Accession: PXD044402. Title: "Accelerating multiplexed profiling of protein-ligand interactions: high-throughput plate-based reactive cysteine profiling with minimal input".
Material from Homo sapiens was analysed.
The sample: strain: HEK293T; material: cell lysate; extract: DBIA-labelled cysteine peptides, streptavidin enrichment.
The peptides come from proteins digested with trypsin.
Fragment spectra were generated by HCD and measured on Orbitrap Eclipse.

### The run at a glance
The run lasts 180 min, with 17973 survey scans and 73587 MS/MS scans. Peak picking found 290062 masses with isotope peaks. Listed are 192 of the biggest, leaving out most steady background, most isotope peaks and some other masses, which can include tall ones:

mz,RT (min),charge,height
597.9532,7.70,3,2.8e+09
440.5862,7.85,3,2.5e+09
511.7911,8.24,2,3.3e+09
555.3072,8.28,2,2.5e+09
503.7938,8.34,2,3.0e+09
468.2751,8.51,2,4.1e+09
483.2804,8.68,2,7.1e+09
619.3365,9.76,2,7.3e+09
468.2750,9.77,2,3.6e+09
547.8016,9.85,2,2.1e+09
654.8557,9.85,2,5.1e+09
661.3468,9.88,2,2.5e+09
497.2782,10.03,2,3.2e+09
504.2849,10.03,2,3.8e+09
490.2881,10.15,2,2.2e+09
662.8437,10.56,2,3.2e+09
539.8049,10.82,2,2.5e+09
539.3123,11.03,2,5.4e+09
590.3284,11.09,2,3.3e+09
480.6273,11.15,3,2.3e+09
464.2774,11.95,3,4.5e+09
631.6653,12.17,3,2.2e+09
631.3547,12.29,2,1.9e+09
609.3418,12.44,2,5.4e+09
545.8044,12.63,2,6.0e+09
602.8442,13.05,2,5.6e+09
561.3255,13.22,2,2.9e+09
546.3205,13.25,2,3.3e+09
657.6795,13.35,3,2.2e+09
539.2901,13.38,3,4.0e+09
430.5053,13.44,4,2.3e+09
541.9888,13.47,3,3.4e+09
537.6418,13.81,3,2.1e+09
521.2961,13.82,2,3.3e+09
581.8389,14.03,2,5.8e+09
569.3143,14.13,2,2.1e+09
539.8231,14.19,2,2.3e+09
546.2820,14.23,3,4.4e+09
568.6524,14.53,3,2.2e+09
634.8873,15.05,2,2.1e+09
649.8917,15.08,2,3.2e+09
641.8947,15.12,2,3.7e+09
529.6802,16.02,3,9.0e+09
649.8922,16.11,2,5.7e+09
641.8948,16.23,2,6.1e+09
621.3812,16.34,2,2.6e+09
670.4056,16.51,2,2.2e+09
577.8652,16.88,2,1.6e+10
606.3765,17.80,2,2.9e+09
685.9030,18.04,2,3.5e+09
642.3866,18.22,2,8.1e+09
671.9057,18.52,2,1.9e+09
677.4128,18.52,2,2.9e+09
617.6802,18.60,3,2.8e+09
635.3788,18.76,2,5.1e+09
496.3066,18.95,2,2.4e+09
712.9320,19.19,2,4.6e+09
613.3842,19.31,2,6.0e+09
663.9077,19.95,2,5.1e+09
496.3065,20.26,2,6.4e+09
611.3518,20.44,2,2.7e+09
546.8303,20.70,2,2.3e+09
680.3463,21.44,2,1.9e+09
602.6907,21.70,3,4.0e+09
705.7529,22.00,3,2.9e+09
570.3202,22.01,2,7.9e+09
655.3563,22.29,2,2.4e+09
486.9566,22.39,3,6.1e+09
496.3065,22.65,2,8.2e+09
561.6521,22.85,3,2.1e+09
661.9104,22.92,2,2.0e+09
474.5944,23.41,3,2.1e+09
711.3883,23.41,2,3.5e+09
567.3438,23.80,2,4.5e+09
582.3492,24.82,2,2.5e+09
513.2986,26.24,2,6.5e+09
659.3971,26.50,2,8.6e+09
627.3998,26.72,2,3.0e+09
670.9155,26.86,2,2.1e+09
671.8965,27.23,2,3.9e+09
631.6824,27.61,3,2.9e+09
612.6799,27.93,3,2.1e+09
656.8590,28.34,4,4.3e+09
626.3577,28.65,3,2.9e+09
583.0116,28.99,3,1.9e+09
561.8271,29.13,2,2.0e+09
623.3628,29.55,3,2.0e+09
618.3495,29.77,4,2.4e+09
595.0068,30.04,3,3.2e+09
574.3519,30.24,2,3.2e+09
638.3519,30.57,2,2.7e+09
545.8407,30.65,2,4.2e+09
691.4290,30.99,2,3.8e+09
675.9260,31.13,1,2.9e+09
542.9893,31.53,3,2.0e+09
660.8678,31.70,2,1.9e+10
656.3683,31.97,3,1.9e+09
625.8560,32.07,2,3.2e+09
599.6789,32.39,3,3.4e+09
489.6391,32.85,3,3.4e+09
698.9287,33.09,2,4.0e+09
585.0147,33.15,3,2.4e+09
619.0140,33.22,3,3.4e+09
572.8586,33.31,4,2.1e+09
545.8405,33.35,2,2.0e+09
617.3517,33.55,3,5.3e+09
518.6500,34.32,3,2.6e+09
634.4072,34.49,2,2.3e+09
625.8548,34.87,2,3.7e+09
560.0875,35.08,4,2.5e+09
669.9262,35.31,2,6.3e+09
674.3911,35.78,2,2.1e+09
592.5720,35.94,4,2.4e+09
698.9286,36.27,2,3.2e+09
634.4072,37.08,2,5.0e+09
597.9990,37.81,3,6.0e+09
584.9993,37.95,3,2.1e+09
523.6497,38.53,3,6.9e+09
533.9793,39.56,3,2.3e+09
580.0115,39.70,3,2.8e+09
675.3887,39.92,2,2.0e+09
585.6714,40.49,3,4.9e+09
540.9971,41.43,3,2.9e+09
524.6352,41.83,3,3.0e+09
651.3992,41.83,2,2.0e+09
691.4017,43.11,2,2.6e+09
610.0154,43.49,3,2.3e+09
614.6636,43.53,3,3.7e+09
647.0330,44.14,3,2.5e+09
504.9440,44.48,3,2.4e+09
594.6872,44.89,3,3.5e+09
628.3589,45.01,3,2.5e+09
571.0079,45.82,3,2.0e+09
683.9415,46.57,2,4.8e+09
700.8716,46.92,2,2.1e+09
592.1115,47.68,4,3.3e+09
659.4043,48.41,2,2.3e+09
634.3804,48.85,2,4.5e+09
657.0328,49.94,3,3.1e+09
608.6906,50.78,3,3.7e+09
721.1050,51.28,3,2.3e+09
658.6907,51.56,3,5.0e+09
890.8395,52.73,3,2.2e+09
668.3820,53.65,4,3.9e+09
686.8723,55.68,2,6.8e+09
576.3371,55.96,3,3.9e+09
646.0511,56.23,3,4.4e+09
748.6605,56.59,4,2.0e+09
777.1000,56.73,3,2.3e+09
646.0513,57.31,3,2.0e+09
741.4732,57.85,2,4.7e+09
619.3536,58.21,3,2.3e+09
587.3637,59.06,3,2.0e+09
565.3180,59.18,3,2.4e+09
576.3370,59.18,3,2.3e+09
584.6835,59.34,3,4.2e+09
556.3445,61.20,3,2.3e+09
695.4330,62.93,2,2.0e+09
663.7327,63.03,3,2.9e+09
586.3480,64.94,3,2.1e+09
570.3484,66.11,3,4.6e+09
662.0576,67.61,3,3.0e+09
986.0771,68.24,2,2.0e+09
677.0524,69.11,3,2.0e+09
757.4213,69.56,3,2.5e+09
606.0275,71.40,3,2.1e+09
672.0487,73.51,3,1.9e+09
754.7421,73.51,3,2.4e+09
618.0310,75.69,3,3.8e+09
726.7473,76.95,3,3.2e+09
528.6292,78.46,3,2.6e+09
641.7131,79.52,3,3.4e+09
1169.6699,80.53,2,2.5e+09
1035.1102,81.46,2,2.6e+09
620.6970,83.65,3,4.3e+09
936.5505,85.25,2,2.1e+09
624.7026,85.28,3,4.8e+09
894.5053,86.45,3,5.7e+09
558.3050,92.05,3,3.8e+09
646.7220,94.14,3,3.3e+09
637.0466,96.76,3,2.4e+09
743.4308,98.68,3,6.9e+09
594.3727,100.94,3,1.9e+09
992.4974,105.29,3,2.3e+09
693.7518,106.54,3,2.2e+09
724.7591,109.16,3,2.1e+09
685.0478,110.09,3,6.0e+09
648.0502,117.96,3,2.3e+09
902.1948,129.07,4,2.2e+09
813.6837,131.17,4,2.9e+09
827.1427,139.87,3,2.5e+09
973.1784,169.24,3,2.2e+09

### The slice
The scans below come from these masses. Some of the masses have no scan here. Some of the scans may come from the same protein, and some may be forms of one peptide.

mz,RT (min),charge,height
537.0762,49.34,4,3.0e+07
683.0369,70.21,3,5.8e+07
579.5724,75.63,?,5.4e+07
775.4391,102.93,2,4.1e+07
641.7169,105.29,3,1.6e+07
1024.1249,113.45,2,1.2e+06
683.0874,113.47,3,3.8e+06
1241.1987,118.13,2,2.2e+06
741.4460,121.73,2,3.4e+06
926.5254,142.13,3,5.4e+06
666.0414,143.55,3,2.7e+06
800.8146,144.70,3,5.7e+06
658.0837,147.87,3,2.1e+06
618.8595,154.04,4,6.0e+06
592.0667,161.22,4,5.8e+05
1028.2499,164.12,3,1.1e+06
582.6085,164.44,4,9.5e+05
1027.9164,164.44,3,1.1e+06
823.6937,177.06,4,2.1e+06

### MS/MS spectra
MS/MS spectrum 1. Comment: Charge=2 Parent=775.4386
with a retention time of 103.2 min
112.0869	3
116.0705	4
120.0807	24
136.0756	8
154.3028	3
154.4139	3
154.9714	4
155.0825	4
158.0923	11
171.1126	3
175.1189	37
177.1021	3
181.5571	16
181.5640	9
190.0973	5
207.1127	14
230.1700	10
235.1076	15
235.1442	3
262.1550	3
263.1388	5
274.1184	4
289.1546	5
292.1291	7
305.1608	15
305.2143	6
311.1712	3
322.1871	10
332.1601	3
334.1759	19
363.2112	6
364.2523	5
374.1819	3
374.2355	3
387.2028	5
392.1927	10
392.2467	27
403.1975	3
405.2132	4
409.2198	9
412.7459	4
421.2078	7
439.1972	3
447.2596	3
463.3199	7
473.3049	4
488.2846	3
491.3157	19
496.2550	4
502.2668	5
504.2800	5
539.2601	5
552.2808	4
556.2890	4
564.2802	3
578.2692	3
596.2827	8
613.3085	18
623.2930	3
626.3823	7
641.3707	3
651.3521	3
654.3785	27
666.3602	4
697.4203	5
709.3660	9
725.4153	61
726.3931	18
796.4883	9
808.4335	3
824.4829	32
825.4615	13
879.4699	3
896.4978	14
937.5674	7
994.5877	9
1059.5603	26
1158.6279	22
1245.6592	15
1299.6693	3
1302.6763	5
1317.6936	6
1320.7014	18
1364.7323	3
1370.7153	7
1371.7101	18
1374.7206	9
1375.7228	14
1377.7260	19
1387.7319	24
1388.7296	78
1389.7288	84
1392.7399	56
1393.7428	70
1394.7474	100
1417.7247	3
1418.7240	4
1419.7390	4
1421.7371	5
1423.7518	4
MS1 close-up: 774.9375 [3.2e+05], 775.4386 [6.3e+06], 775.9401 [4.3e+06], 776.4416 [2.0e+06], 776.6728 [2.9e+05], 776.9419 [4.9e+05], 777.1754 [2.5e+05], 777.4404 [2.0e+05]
Ions assigned: imm. R-NH3 = 112.0869, imm. F = 120.0807, imm. Y = 136.0756, y1-NH3+ = 158.0923, y1+ = 175.1189, int. GFS-H2O = 274.1184, int. GFS = 292.1291, y2-NH3+ = 305.1608, whole tag = 305.2143, y2+ = 322.1871, int. VYA = 334.1759, a1+ = 364.2523, y3-NH3+ = 392.1927, b1+ = 392.2467, int. LGFS = 405.2132, y3+ = 409.2198, int. GFSF = 439.1972, int. YAVL = 447.2596, a2+ = 463.3199, b2-H2O+ = 473.3049, b2+ = 491.3157, y4-NH3+ = 539.2601, y4+ = 556.2890, y5-NH3+ = 596.2827, y5+ = 613.3085, a3+ = 626.3823, b3+ = 654.3785, a4+ = 697.4203, y6-NH3+ = 709.3660, b4+ = 725.4153, y6+ = 726.3931, a5+ = 796.4883, y7-NH3+ = 808.4335, b5+ = 824.4829, y7+ = 825.4615, y8-NH3+ = 879.4699, y8+ = 896.4978, b6+ = 937.5674, b7+ = 994.5877, y9+ = 1059.5603, y10+ = 1158.6279
Possible identities:
1. [+304.2071]-SVYAVLGFSFR: 0.99
Protein: Threonine--tRNA ligase, mitochondrial (TARS2, Q9BW92)

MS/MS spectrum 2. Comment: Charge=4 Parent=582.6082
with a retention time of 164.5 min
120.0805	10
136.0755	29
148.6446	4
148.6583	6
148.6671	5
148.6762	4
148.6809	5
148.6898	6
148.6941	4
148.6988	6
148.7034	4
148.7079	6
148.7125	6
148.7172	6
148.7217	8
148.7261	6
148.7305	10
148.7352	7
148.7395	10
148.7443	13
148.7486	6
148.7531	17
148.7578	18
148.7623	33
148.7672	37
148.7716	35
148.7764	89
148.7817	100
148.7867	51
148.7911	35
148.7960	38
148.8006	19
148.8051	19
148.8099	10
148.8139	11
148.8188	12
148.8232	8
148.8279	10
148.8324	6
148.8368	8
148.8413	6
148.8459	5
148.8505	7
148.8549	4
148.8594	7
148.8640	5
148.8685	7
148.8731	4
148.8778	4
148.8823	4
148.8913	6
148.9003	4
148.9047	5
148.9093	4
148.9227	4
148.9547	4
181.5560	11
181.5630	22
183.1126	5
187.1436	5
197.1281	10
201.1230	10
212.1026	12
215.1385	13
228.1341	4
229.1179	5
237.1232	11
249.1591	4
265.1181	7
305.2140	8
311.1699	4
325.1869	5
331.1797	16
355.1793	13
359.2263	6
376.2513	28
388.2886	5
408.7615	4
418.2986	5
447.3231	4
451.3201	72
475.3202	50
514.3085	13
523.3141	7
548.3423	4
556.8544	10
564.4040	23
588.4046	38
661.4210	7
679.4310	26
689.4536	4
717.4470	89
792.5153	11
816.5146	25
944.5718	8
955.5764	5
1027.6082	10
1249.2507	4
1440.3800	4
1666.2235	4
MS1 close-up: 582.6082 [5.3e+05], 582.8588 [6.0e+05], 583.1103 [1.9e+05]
Ions assigned: imm. Y = 136.0755, whole tag = 305.2140, b1+ = 376.2513, a2+ = 447.3231, y1+ = 451.3201, b2+ = 475.3202, y2+ = 564.4040, b3+ = 588.4046, y3-H2O+ = 661.4210, y3+ = 679.4310, a4+ = 689.4536, b4+ = 717.4470, y4+ = 792.5153, b5+ = 816.5146, b6+ = 944.5718, y5+ = 955.5764, b7-H2O+ = 1027.6082
Possible identities:
1. [+304.2071]-AVIEVQTLITYIDLK[+304.2071]: 0.99
Protein: BAG family molecular chaperone regulator 5 (BAG5, Q9UL15)

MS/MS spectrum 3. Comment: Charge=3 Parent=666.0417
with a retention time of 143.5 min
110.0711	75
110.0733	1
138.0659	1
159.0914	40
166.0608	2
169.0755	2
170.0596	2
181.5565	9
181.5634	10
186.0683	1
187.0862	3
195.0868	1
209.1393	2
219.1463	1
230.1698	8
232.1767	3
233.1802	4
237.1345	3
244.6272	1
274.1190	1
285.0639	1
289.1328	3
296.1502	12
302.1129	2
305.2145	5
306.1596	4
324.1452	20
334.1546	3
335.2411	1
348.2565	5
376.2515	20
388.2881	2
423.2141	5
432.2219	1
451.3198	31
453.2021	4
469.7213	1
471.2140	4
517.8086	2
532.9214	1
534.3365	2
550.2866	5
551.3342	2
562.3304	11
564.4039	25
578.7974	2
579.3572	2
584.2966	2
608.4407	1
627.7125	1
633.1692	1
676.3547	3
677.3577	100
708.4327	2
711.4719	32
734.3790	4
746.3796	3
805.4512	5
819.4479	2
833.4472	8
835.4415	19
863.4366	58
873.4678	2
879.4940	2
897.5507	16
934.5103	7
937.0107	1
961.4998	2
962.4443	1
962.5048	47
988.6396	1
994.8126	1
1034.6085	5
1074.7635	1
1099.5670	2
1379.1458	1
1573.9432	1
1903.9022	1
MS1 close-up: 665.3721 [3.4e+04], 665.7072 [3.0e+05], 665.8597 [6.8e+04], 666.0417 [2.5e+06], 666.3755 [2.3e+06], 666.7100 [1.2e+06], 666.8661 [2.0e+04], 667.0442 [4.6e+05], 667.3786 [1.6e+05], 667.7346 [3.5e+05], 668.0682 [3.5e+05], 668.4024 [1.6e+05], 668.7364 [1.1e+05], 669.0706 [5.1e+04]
Ions assigned: imm. H = 110.0711, imm. W = 159.0914, int. VH-CO = 209.1393, int. VH = 237.1345, int. WD-CO = 274.1190, int. HW-CO = 296.1502, int. WD = 302.1129, whole tag = 305.2145, int. WF-CO = 306.1596, int. HW = 324.1452, int. WF = 334.1546, a1+ = 348.2565, b1+ = 376.2515, int. WVH = 423.2141, y1+ = 451.3198, int. HWF = 471.2140, y5++ = 517.8086, a2+ = 534.3365, b6++ = 550.2866, b2+ = 562.3304, y2+ = 564.4039, int. HWFL = 584.2966, b3+ = 677.3577, y3+ = 711.4719, a4+ = 835.4415, b4+ = 863.4366, y4+ = 897.5507, a5+ = 934.5103, b5+ = 962.5048, y5+ = 1034.6085, b6+ = 1099.5670
Possible identities:
1. [+304.2071]-AWDWVHWFLK[+304.2071]: 0.99
Protein: Membrane-bound acylglycerophosphatidylinositol O-acyltransferase MBOAT7 (MBOAT7, Q96N66)

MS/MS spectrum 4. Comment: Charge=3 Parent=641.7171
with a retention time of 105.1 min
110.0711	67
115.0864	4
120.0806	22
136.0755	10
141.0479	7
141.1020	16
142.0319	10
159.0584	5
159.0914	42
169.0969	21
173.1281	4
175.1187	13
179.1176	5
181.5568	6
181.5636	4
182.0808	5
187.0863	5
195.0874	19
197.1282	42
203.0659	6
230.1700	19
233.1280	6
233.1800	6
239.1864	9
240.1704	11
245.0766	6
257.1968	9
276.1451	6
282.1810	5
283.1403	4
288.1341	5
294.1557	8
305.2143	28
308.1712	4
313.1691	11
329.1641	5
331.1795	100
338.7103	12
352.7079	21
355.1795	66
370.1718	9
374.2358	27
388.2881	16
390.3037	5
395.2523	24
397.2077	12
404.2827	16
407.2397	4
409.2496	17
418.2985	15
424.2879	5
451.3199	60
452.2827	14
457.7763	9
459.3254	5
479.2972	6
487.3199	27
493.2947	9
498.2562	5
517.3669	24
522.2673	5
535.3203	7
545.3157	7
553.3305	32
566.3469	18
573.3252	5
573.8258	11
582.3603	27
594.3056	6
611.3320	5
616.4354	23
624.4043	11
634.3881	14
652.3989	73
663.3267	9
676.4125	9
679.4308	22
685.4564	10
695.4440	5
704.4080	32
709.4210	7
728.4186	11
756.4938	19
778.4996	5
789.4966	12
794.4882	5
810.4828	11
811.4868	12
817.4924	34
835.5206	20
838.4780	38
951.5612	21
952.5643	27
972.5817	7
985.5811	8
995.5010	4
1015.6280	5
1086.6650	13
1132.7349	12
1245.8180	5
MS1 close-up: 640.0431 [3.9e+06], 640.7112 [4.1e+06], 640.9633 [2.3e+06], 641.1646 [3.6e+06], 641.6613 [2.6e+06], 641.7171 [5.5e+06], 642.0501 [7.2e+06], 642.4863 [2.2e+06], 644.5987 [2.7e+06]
Ions assigned: imm. H = 110.0711, imm. F = 120.0806, imm. W = 159.0914, int. HGV = 294.1557, whole tag = 305.2143, int. LHG = 308.1712, int. LHGV = 407.2397, a1+ = 424.2879, y1+ = 451.3199, b1+ = 452.2827, b2-H2O+ = 535.3203, b2+ = 553.3305, y2+ = 566.3469, b7++ = 573.3252, a3+ = 624.4043, b3-H2O+ = 634.3881, b3+ = 652.3989, y3+ = 679.4308, y4+ = 778.4996, a4+ = 810.4828, y5+ = 835.5206, b4+ = 838.4780, b5+ = 951.5612, y6+ = 972.5817
Possible identities:
1. [+304.2071]-FTVWLHGVLDK[+304.2071]: 0.99
Protein: Zinc finger CCCH domain-containing protein 14 (ZC3H14, Q6PJT7)

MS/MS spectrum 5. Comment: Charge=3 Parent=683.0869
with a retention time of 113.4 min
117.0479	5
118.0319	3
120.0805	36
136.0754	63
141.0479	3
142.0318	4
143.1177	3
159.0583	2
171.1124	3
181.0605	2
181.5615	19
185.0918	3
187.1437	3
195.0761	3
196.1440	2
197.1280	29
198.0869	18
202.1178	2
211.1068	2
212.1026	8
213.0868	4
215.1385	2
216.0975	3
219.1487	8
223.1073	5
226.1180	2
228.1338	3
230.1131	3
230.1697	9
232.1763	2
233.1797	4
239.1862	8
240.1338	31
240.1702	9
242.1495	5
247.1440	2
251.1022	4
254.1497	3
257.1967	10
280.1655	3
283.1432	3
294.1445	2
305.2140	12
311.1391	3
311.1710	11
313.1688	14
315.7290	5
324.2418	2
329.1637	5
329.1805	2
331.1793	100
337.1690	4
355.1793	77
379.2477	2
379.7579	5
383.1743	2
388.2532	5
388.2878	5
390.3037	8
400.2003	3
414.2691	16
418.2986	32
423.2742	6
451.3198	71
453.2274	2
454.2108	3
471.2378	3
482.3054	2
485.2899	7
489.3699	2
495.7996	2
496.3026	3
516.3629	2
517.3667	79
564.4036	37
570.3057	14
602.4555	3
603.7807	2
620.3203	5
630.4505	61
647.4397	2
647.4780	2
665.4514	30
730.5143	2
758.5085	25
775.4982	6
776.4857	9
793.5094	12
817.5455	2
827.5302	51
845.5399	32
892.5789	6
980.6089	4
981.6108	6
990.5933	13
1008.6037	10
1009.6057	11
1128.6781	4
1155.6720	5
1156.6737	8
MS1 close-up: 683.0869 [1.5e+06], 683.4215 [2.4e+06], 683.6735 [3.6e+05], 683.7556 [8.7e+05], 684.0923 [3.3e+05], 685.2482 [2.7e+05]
Ions assigned: imm. F = 120.0805, imm. Y = 136.0754, int. TL-CO = 187.1437, int. TL-H2O = 197.1280, int. QS-H2O = 198.0869, int. QT-CO = 202.1178, int. QT-H2O = 212.1026, int. TL = 215.1385, int. QS = 216.0975, int. FV-CO = 219.1487, int. SY-CO = 223.1073, int. VQ = 228.1338, int. QT = 230.1131, int. IQ = 242.1495, int. FV = 247.1440, int. SY = 251.1022, int. YF-CO = 283.1432, whole tag = 305.2140, int. YF = 311.1391, int. IQS-H2O = 311.1710, int. IQS = 329.1805, y4-H2O++ = 388.2532, a1+ = 390.3037, b1+ = 418.2986, y1+ = 451.3198, a2+ = 489.3699, b2+ = 517.3667, y2+ = 564.4036, a3+ = 602.4555, b3+ = 630.4505, y3-H2O+ = 647.4397, y3+ = 665.4514, a4+ = 730.5143, b4+ = 758.5085, y4-H2O+ = 775.4982, y4-NH3+ = 776.4857, y4+ = 793.5094, a5+ = 817.5455, b5-H2O+ = 827.5302, b5+ = 845.5399, y5+ = 892.5789, a6+ = 980.6089, b6-H2O+ = 990.5933, b6+ = 1008.6037, b6+ isotope = 1009.6057, b7+ = 1155.6720
Possible identities:
1. [+304.2071]-LVIQSYFVQTLK[+304.2071]: 0.99
Protein: Intraflagellar transport protein 25 homolog (IFT25, Q9Y547)

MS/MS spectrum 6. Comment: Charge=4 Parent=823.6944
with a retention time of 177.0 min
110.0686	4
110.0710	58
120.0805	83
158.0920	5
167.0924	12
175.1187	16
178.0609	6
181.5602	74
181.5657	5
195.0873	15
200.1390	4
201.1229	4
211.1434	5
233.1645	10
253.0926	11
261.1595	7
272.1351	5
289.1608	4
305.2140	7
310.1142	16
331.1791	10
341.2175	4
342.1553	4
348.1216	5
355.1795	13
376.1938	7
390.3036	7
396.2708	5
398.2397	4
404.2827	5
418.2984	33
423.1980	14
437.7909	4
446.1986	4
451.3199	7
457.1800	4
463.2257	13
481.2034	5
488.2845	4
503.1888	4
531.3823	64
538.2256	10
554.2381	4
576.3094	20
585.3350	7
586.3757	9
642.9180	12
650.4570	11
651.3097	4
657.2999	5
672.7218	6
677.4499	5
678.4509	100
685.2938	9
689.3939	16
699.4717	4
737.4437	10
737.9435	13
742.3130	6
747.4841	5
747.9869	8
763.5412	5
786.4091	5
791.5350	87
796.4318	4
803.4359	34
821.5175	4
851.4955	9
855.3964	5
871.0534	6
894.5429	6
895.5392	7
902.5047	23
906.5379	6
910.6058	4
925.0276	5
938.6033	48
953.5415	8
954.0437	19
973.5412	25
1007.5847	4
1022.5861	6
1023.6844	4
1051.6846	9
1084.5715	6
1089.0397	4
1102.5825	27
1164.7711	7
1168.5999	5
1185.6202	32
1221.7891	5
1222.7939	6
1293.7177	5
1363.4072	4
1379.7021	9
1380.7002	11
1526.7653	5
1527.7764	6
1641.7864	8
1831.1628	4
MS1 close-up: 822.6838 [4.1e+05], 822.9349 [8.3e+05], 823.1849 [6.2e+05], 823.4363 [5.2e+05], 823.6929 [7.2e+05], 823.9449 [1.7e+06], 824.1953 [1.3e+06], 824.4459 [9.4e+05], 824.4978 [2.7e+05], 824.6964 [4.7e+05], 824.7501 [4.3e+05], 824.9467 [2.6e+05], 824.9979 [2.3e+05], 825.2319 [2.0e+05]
Ions assigned: imm. H = 110.0710, imm. F = 120.0805, y1-NH3+ = 158.0920, int. GH-CO = 167.0924, y1+ = 175.1187, int. GH = 195.0873, int. LS = 201.1229, int. LF-CO = 233.1645, int. HD = 253.0926, int. LF = 261.1595, y2-NH3+ = 272.1351, y2+ = 289.1608, whole tag = 305.2140, int. GHD = 310.1142, int. NLL = 341.2175, int. FGH = 342.1553, int. M[+15.9949]EA = 348.1216, y3+ = 376.1938, a1+ = 390.3036, int. AVNL = 398.2397, b1+ = 418.2984, int. LGHD = 423.1980, y4-NH3+ = 446.1986, int. DFGH = 457.1800, y4+ = 463.2257, int. HDID = 481.2034, b2+ = 531.3823, y5+ = 576.3094, a3+ = 650.4570, b3+ = 678.4509, y6+ = 689.3939, b10++ = 737.4437, b10++ isotope = 737.9435, a4+ = 763.5412, y7-NH3+ = 786.4091, b4+ = 791.5350, y7+ = 803.4359, b12++ = 851.4955, y8+ = 902.5047, a5+ = 910.6058, b13++ = 925.0276, b5+ = 938.6033, b14++ = 953.5415, y9+ = 973.5412, b6+ = 1051.6846, y10-H2O+ = 1084.5715, y10+ = 1102.5825, b7+ = 1164.7711, y11-CH4SO+ = 1185.6202, b8+ = 1221.7891, b8+ isotope = 1222.7939, y13-CH4SO+ = 1379.7021, y13-CH4SO+ isotope = 1380.7002, y14-CH4SO+ = 1526.7653, y14-CH4SO+ isotope = 1527.7764, y15-CH4SO+ = 1641.7864
Possible identities:
1. [+304.2071]-LLFIFLLGHDIDFGHM[+15.9949]EAVNLLSSNR: 0.98
Protein: AP-2 complex subunit alpha-2 (AP2A2, O94973)

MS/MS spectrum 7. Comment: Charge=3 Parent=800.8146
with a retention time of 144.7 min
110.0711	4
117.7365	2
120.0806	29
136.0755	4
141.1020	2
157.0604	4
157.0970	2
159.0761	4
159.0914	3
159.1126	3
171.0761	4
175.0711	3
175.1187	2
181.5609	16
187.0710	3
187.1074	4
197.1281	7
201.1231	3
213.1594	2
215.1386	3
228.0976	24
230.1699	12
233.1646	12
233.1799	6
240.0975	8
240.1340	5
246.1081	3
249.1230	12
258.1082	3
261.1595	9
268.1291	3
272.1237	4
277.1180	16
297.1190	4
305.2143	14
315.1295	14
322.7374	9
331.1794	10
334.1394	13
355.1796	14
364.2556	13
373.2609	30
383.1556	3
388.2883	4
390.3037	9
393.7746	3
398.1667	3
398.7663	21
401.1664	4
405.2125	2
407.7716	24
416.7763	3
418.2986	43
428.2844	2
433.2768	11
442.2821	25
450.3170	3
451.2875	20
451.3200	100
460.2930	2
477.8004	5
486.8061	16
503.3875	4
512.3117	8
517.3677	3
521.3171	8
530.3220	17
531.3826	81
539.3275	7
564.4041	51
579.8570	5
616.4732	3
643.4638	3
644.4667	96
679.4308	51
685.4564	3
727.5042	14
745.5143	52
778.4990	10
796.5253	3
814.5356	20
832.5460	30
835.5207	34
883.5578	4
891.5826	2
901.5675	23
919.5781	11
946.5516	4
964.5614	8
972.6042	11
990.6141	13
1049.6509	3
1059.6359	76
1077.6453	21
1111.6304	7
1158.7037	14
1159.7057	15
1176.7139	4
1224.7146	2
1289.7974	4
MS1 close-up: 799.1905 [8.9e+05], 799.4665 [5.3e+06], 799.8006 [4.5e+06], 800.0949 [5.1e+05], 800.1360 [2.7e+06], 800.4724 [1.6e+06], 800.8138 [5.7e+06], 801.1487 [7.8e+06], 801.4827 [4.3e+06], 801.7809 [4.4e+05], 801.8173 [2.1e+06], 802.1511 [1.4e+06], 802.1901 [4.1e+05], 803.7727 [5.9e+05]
Ions assigned: imm. F = 120.0806, int. SS-H2O = 157.0604, int. GV = 157.0970, int. SA = 159.0761, int. SV-CO = 159.1126, int. SS = 175.0711, int. EG = 187.0710, int. SV = 187.1074, int. LT-H2O = 197.1281, int. VI = 213.1594, int. LT = 215.1386, int. SSA-H2O = 228.0976, int. IF-CO = 233.1646, int. SSA = 246.1081, int. FE-CO = 249.1230, int. IF = 261.1595, int. GVD = 272.1237, int. FE = 277.1180, whole tag = 305.2143, int. FEG = 334.1394, a1+ = 390.3037, int. EGVD = 401.1664, b1+ = 418.2986, y1+ = 451.3200, a2+ = 503.3875, b2+ = 531.3826, y2+ = 564.4041, a3+ = 616.4732, b3+ = 644.4667, y3+ = 679.4308, b4-H2O+ = 727.5042, b4+ = 745.5143, y4+ = 778.4990, b5-H2O+ = 814.5356, b5+ = 832.5460, y5+ = 835.5207, a6+ = 891.5826, b6-H2O+ = 901.5675, b6+ = 919.5781, y6-H2O+ = 946.5516, y6+ = 964.5614, b7-H2O+ = 972.6042, b7+ = 990.6141, a8+ = 1049.6509, b8-H2O+ = 1059.6359, b8+ = 1077.6453, y7+ = 1111.6304, b9-H2O+ = 1158.7037, b9-H2O+ isotope = 1159.7057, b9+ = 1176.7139, y8+ = 1224.7146, b10+ = 1289.7974
Possible identities:
1. [+304.2071]-LILTSSASVIFEGVDIK[+304.2071]: 0.99
Protein: Sterol-4-alpha-carboxylate 3-dehydrogenase, decarboxylating (NSDHL, Q15738)

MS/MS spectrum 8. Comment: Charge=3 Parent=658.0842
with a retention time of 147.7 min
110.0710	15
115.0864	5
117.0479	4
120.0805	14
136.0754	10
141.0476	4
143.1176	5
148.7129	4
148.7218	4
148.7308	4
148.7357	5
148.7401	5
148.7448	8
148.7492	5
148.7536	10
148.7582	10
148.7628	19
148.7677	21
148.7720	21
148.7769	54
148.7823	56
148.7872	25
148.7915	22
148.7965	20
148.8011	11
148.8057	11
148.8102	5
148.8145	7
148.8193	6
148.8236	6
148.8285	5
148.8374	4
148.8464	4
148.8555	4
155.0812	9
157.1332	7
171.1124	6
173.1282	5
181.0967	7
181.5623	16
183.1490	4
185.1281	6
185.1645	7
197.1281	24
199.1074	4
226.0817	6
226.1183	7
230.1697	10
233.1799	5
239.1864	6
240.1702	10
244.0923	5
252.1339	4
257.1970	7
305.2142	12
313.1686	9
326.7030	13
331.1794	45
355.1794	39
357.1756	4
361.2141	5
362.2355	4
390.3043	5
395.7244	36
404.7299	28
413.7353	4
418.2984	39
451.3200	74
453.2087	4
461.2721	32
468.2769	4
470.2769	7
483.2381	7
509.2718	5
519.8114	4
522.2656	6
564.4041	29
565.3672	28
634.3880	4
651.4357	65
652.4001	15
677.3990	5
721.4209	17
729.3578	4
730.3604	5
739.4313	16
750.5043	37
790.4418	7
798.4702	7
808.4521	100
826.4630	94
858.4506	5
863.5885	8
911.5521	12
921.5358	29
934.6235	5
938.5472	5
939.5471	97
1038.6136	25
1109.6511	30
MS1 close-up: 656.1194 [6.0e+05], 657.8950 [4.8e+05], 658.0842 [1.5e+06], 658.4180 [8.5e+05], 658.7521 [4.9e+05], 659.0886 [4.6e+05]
Ions assigned: imm. F = 120.0805, int. VA-CO = 143.1176, int. AI-CO = 157.1332, int. VA = 171.1124, int. AI = 185.1281, whole tag = 305.2142, a1+ = 390.3043, b1+ = 418.2984, y1+ = 451.3200, y2+ = 564.4041, b2+ = 565.3672, b3-H2O+ = 634.3880, y3+ = 651.4357, b3+ = 652.4001, b4-H2O+ = 721.4209, b4+ = 739.4313, y4+ = 750.5043, a5+ = 798.4702, b5-H2O+ = 808.4521, b5+ = 826.4630, y5+ = 863.5885, a6+ = 911.5521, b6-H2O+ = 921.5358, y6+ = 934.6235, b6+ = 939.5471, b7+ = 1038.6136, b8+ = 1109.6511
Possible identities:
1. [+304.2071]-LFSSSLVAIVSLK[+304.2071]: 0.99
Protein: WD repeat domain phosphoinositide-interacting protein 2 (WIPI2, Q9Y4P8)

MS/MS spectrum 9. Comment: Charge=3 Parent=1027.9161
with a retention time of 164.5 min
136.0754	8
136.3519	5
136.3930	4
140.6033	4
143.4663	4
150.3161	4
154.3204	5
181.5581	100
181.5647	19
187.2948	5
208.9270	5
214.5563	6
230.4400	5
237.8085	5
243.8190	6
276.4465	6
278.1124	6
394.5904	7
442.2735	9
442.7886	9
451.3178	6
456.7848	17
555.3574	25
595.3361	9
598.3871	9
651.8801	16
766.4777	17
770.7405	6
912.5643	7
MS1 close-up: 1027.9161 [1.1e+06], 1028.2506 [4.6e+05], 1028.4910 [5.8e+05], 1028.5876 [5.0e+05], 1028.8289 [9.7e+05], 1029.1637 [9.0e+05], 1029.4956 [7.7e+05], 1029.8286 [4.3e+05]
Ions assigned: imm. Y = 136.0754, b1+ = 442.2735, y1+ = 451.3178, b5++ = 456.7848, b2+ = 555.3574, b7++ = 595.3361, y2+ = 598.3871, b8++ = 651.8801, y4+ = 766.4777, b5+ = 912.5643
Possible identities:
1. [+304.2071]-HLPFIYNLSSISIYSYLPAFK[+304.2071]: 0.90
Protein: Glycogenin-1 (GYG1, P46976)

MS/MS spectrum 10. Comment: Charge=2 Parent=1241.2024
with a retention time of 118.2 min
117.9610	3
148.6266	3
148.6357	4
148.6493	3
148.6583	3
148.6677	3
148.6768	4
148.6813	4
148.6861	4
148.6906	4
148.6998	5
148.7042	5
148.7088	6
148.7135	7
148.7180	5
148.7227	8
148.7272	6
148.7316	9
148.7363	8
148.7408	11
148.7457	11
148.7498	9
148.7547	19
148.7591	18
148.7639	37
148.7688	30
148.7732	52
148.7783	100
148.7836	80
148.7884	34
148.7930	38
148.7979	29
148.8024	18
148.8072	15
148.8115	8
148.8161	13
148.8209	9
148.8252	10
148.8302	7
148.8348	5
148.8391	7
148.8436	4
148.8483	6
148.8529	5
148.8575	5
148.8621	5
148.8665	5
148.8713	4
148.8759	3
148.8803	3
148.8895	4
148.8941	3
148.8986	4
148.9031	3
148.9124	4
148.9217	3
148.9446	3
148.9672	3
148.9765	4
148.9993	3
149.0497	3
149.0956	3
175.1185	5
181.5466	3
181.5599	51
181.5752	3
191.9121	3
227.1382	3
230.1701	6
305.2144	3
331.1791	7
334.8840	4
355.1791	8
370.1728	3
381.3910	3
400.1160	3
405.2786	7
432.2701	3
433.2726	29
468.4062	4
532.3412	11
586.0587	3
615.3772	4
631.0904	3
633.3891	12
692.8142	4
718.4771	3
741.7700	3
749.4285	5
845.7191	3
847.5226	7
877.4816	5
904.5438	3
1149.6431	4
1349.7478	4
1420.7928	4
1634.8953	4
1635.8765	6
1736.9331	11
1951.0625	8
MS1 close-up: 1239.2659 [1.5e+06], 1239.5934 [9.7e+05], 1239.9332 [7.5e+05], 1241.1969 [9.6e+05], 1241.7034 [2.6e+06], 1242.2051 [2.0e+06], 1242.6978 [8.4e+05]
Ions assigned: y1+ = 175.1185, whole tag = 305.2144, a1+ = 405.2786, b1+ = 433.2726, b2+ = 532.3412, b3-H2O+ = 615.3772, b3+ = 633.3891, y6+ = 749.4285, b5+ = 847.5226, y7+ = 877.4816, b6+ = 904.5438, b12+ = 1420.7928, y16+ = 1634.8953
Possible identities:
1. [+304.2071]-QVTITGSAASISLAQYLINAR: 0.80
Protein: Poly(rC)-binding protein 1 (PCBP1, Q15365), if the peptide is right

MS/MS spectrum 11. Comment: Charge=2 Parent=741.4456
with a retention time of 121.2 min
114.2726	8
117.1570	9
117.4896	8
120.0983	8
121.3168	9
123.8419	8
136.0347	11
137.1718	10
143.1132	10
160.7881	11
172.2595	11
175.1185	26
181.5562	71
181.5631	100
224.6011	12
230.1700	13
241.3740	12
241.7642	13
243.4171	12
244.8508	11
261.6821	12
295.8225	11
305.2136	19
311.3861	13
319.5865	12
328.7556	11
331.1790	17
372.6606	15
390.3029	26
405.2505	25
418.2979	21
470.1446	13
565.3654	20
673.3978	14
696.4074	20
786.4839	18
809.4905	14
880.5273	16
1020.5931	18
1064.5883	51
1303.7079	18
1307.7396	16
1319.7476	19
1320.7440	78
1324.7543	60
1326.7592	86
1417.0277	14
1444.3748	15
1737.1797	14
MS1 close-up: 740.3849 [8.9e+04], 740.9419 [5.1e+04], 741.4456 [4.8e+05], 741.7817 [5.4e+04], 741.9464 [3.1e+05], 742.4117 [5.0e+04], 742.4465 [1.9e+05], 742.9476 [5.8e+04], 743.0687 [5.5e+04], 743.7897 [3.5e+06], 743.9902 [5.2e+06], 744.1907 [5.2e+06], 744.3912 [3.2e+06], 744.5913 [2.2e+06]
Ions assigned: y1+ = 175.1185, whole tag = 305.2136, a1+ = 390.3029, b1+ = 418.2979, b2+ = 565.3654, y7+ = 673.3978, b3+ = 696.4074, y8+ = 786.4839, b4+ = 809.4905, b5+ = 880.5273, b7-H2O+ = 1020.5931, y10+ = 1064.5883
Possible identities:
1. [+304.2071]-IFMLAASVGIR: 0.99
Protein: Zinc finger and BTB domain-containing protein 10 (ZBTB10, Q96DT7)

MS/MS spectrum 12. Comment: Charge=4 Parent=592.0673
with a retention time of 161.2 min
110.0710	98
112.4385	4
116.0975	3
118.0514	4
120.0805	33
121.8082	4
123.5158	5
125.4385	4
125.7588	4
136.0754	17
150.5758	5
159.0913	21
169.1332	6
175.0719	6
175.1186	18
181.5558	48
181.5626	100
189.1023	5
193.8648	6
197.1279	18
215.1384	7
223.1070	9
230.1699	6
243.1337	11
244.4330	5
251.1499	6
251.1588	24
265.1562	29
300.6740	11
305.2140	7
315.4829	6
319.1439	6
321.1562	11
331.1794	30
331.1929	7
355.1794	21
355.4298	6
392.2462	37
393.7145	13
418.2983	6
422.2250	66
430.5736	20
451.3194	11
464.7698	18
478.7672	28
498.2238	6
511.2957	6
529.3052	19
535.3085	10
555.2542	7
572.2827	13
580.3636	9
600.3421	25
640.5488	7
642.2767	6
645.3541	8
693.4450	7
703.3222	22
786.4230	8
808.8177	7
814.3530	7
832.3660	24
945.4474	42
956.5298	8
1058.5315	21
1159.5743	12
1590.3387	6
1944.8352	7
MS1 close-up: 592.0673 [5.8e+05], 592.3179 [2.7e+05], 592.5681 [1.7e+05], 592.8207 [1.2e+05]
Ions assigned: imm. H = 110.0710, imm. F = 120.0805, imm. Y = 136.0754, imm. W = 159.0913, y1+ = 175.1186, int. TL-H2O = 197.1279, int. TL = 215.1384, int. LE = 243.1337, int. LH = 251.1499, b2++ = 265.1562, b3++ = 300.6740, whole tag = 305.2140, y2-NH3+ = 321.1562, b1+ = 392.2462, b4++ = 393.7145, b5++ = 422.2250, b6++ = 478.7672, b2-H2O+ = 511.2957, b2+ = 529.3052, b7++ = 535.3085, y4-NH3+ = 555.2542, y4+ = 572.2827, b3+ = 600.3421, b9-H2O++ = 645.3541, y5+ = 703.3222, b4+ = 786.4230, y6-H2O+ = 814.3530, y6+ = 832.3660, y7+ = 945.4474, b6+ = 956.5298, y8+ = 1058.5315, y9+ = 1159.5743
Possible identities:
1. [+304.2071]-SHAWGILHTLLEMFSYR: 0.99
Protein: Mediator of RNA polymerase II transcription subunit 23 (MED23, Q9ULK4)

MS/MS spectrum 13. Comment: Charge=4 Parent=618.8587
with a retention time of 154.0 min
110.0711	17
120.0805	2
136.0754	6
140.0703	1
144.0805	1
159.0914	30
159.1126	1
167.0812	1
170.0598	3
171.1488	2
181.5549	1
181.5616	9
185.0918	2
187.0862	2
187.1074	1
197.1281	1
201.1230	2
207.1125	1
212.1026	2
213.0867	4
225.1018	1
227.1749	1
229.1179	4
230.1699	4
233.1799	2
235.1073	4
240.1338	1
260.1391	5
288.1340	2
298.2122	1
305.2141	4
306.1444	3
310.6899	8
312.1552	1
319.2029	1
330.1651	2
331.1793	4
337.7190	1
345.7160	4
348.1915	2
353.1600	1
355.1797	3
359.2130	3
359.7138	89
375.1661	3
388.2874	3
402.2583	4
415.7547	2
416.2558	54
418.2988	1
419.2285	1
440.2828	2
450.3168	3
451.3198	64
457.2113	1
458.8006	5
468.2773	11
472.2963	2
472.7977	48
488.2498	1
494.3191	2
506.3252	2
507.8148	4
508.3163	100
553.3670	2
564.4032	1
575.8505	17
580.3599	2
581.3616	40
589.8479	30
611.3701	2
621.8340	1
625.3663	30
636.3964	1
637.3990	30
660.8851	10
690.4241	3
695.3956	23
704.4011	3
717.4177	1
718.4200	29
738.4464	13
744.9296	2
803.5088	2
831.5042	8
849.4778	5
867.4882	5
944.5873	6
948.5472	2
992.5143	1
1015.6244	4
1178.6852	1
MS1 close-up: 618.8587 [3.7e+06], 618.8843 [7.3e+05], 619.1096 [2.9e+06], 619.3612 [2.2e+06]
Ions assigned: imm. H = 110.0711, imm. Y = 136.0754, imm. W = 159.0914, int. SV-CO = 159.1126, int. SV = 187.1074, int. VE-CO = 201.1230, int. AY-CO = 207.1125, int. IL = 227.1749, int. VE = 229.1179, int. AY = 235.1073, int. TW-CO = 260.1391, int. TW = 288.1340, int. ILA = 298.2122, whole tag = 305.2141, int. AYA = 306.1444, y2-NH3++ = 310.6899, int. VET-H2O = 312.1552, y2++ = 319.2029, int. VET = 330.1651, int. LAY = 348.1915, b3++ = 359.7138, b4++ = 416.2558, int. LAYA = 419.2285, a1+ = 440.2828, y1+ = 451.3198, b1+ = 468.2773, b5++ = 472.7977, b6++ = 508.3163, a2+ = 553.3670, b2+ = 581.3616, b7++ = 589.8479, b8++ = 625.3663, y2+ = 637.3990, b9++ = 660.8851, a3+ = 690.4241, b10-H2O++ = 695.3956, b10++ = 704.4011, b3+ = 718.4200, y3+ = 738.4464, b11-H2O++ = 744.9296, a4+ = 803.5088, b4+ = 831.5042, y4-H2O+ = 849.4778, y4+ = 867.4882, b5+ = 944.5873, y5-H2O+ = 948.5472, b6+ = 1015.6244, b7+ = 1178.6852
Possible identities:
1. [+304.2071]-YIHILAYAASVVETWK[+304.2071]: 0.99
Protein: Negative elongation factor C/D (NELFCD, Q8IXH7)

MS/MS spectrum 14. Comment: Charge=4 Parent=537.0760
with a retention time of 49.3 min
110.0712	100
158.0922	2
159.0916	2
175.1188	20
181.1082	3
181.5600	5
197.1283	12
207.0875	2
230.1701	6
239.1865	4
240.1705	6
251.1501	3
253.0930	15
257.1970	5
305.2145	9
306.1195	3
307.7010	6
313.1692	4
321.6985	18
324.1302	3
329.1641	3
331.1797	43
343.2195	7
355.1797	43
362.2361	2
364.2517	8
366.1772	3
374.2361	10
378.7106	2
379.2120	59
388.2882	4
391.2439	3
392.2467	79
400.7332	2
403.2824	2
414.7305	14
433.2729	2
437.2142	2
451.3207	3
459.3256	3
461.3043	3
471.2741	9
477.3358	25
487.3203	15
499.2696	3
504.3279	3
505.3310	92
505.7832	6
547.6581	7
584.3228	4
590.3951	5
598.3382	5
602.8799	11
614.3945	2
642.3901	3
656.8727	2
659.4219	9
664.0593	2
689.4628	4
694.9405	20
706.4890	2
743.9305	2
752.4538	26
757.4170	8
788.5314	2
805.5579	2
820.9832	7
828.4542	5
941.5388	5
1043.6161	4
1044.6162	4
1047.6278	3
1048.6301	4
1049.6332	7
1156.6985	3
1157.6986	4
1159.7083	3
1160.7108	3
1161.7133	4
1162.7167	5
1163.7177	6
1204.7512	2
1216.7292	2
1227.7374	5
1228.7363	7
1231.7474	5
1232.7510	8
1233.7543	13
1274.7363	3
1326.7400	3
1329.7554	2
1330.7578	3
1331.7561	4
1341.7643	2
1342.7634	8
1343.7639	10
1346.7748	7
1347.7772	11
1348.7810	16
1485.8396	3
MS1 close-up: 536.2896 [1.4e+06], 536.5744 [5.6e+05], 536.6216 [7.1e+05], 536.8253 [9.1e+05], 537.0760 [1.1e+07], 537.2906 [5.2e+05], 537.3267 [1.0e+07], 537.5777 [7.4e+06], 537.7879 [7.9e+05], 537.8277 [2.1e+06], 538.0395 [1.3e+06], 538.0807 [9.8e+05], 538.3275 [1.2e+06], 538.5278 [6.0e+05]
Ions assigned: imm. H = 110.0712, int. IH = 251.1501, whole tag = 305.2145, b3++ = 321.6985, a1+ = 364.2517, b1+ = 392.2467, y1+ = 451.3207, a2+ = 477.3358, b2-H2O+ = 487.3203, b2+ = 505.3310, y8+++ = 547.6581, b3+ = 642.3901, y7++ = 752.4538, y8++ = 820.9832
Possible identities:
1. [+304.2071]-SIHSEQK[+304.2071]LYK[+304.2071]: 0.30
Protein: Zinc finger protein 595 (ZNF595, Q8IYB9), if the peptide is right

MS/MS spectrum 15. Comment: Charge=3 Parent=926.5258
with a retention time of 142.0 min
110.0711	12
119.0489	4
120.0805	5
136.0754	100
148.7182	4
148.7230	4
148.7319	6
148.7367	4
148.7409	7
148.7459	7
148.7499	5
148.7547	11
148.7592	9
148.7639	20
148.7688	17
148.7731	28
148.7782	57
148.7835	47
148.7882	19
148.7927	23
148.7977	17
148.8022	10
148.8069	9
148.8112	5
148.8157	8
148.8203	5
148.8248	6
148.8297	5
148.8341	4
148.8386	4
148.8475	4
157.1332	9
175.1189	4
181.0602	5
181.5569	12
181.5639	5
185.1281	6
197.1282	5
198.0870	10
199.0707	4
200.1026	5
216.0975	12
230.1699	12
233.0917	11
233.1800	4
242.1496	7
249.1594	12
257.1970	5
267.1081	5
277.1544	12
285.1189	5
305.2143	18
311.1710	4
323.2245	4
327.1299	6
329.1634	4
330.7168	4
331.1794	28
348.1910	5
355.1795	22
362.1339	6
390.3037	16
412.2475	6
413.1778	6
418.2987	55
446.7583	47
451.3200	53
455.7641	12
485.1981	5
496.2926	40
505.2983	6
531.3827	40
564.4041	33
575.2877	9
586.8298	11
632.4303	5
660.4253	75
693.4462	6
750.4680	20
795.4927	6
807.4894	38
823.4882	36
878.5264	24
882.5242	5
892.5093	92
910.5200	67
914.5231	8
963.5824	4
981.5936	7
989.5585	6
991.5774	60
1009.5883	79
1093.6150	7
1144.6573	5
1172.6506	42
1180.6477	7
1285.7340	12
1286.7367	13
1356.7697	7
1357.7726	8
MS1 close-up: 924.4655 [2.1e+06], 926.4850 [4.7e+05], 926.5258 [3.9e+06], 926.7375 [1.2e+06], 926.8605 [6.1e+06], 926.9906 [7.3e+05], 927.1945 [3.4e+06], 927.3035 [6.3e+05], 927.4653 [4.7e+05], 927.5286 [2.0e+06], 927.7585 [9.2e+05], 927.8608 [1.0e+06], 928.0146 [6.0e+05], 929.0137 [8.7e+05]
Ions assigned: imm. Y = 136.0754, int. LA-CO = 157.1332, int. LA = 185.1281, int. QS-H2O = 198.0870, int. QA = 200.1026, int. QS = 216.0975, int. IQ = 242.1496, int. YL-CO = 249.1594, int. YL = 277.1544, whole tag = 305.2143, int. YLA = 348.1910, a1+ = 390.3037, b1+ = 418.2987, y1+ = 451.3200, b2+ = 531.3827, y2+ = 564.4041, a3+ = 632.4303, b3+ = 660.4253, y3+ = 693.4462, y4+ = 750.4680, a4+ = 795.4927, y5+ = 807.4894, b4+ = 823.4882, y6+ = 878.5264, a5+ = 882.5242, b5-H2O+ = 892.5093, b5+ = 910.5200, a6+ = 981.5936, y7-NH3+ = 989.5585, b6-H2O+ = 991.5774, b6+ = 1009.5883, y8+ = 1093.6150, a7+ = 1144.6573, b7+ = 1172.6506, y9+ = 1180.6477, b8+ = 1285.7340, b8+ isotope = 1286.7367, b9+ = 1356.7697, b9+ isotope = 1357.7726
Possible identities:
1. [+304.2071]-IIEYSVYLAIQSSQAGGELK[+304.2071]: 0.99
Protein: Host cell factor 1 (HCFC1, P51610)

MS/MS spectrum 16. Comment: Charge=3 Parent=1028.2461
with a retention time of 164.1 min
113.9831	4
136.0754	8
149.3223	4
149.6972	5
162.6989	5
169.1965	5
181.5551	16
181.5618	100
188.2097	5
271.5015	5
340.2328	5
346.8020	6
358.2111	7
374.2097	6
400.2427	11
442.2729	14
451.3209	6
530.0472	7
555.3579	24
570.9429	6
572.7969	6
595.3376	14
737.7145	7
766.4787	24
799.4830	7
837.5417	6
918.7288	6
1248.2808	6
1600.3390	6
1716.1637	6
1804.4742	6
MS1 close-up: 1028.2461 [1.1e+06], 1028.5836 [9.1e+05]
Ions assigned: imm. Y = 136.0754, int. LPF = 358.2111, int. YLP = 374.2097, b4++ = 400.2427, b1+ = 442.2729, y1+ = 451.3209, b2+ = 555.3579, b7++ = 595.3376, y4+ = 766.4787, b4+ = 799.4830
Possible identities:
1. [+304.2071]-HLPFIYNLSSISIYSYLPAFK[+304.2071] picked at isotope +1: 0.85
Protein: Glycogenin-1 (GYG1, P46976)

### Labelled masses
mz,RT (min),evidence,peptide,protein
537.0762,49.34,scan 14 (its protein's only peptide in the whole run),[+304.2071]-SIHSEQK[+304.2071]LYK[+304.2071] (only a guess),"ZNF595, if the peptide is right (rests on one peptide)"
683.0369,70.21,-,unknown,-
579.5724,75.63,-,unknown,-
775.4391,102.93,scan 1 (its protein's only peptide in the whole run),[+304.2071]-SVYAVLGFSFR,TARS2 (rests on one peptide)
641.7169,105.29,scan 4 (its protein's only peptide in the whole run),[+304.2071]-FTVWLHGVLDK[+304.2071],ZC3H14 (rests on one peptide)
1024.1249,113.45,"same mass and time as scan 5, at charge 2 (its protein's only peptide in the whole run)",[+304.2071]-LVIQSYFVQTLK[+304.2071],IFT25 (rests on one peptide)
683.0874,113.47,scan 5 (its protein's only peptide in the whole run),[+304.2071]-LVIQSYFVQTLK[+304.2071],IFT25 (rests on one peptide)
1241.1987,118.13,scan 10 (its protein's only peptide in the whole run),[+304.2071]-QVTITGSAASISLAQYLINAR (uncertain),"PCBP1, if the peptide is right (rests on one peptide)"
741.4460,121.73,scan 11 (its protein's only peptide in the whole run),[+304.2071]-IFMLAASVGIR,ZBTB10 (rests on one peptide)
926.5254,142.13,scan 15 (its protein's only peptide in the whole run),[+304.2071]-IIEYSVYLAIQSSQAGGELK[+304.2071],HCFC1 (rests on one peptide)
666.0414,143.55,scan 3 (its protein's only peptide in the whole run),[+304.2071]-AWDWVHWFLK[+304.2071],MBOAT7 (rests on one peptide)
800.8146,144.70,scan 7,[+304.2071]-LILTSSASVIFEGVDIK[+304.2071],NSDHL
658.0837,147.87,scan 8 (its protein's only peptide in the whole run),[+304.2071]-LFSSSLVAIVSLK[+304.2071],WIPI2 (rests on one peptide)
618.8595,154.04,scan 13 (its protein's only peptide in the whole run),[+304.2071]-YIHILAYAASVVETWK[+304.2071],NELFCD (rests on one peptide)
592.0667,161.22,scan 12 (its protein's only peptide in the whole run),[+304.2071]-SHAWGILHTLLEMFSYR,MED23 (rests on one peptide)
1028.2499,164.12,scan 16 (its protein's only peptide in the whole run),[+304.2071]-HLPFIYNLSSISIYSYLPAFK[+304.2071] picked at isotope +1,GYG1 (rests on one peptide)
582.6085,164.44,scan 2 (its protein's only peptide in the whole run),[+304.2071]-AVIEVQTLITYIDLK[+304.2071],BAG5 (rests on one peptide)
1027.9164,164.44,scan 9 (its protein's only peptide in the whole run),[+304.2071]-HLPFIYNLSSISIYSYLPAFK[+304.2071],GYG1 (rests on one peptide)
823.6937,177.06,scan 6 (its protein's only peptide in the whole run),[+304.2071]-LLFIFLLGHDIDFGHM[+15.9949]EAVNLLSSNR,AP2A2 (rests on one peptide)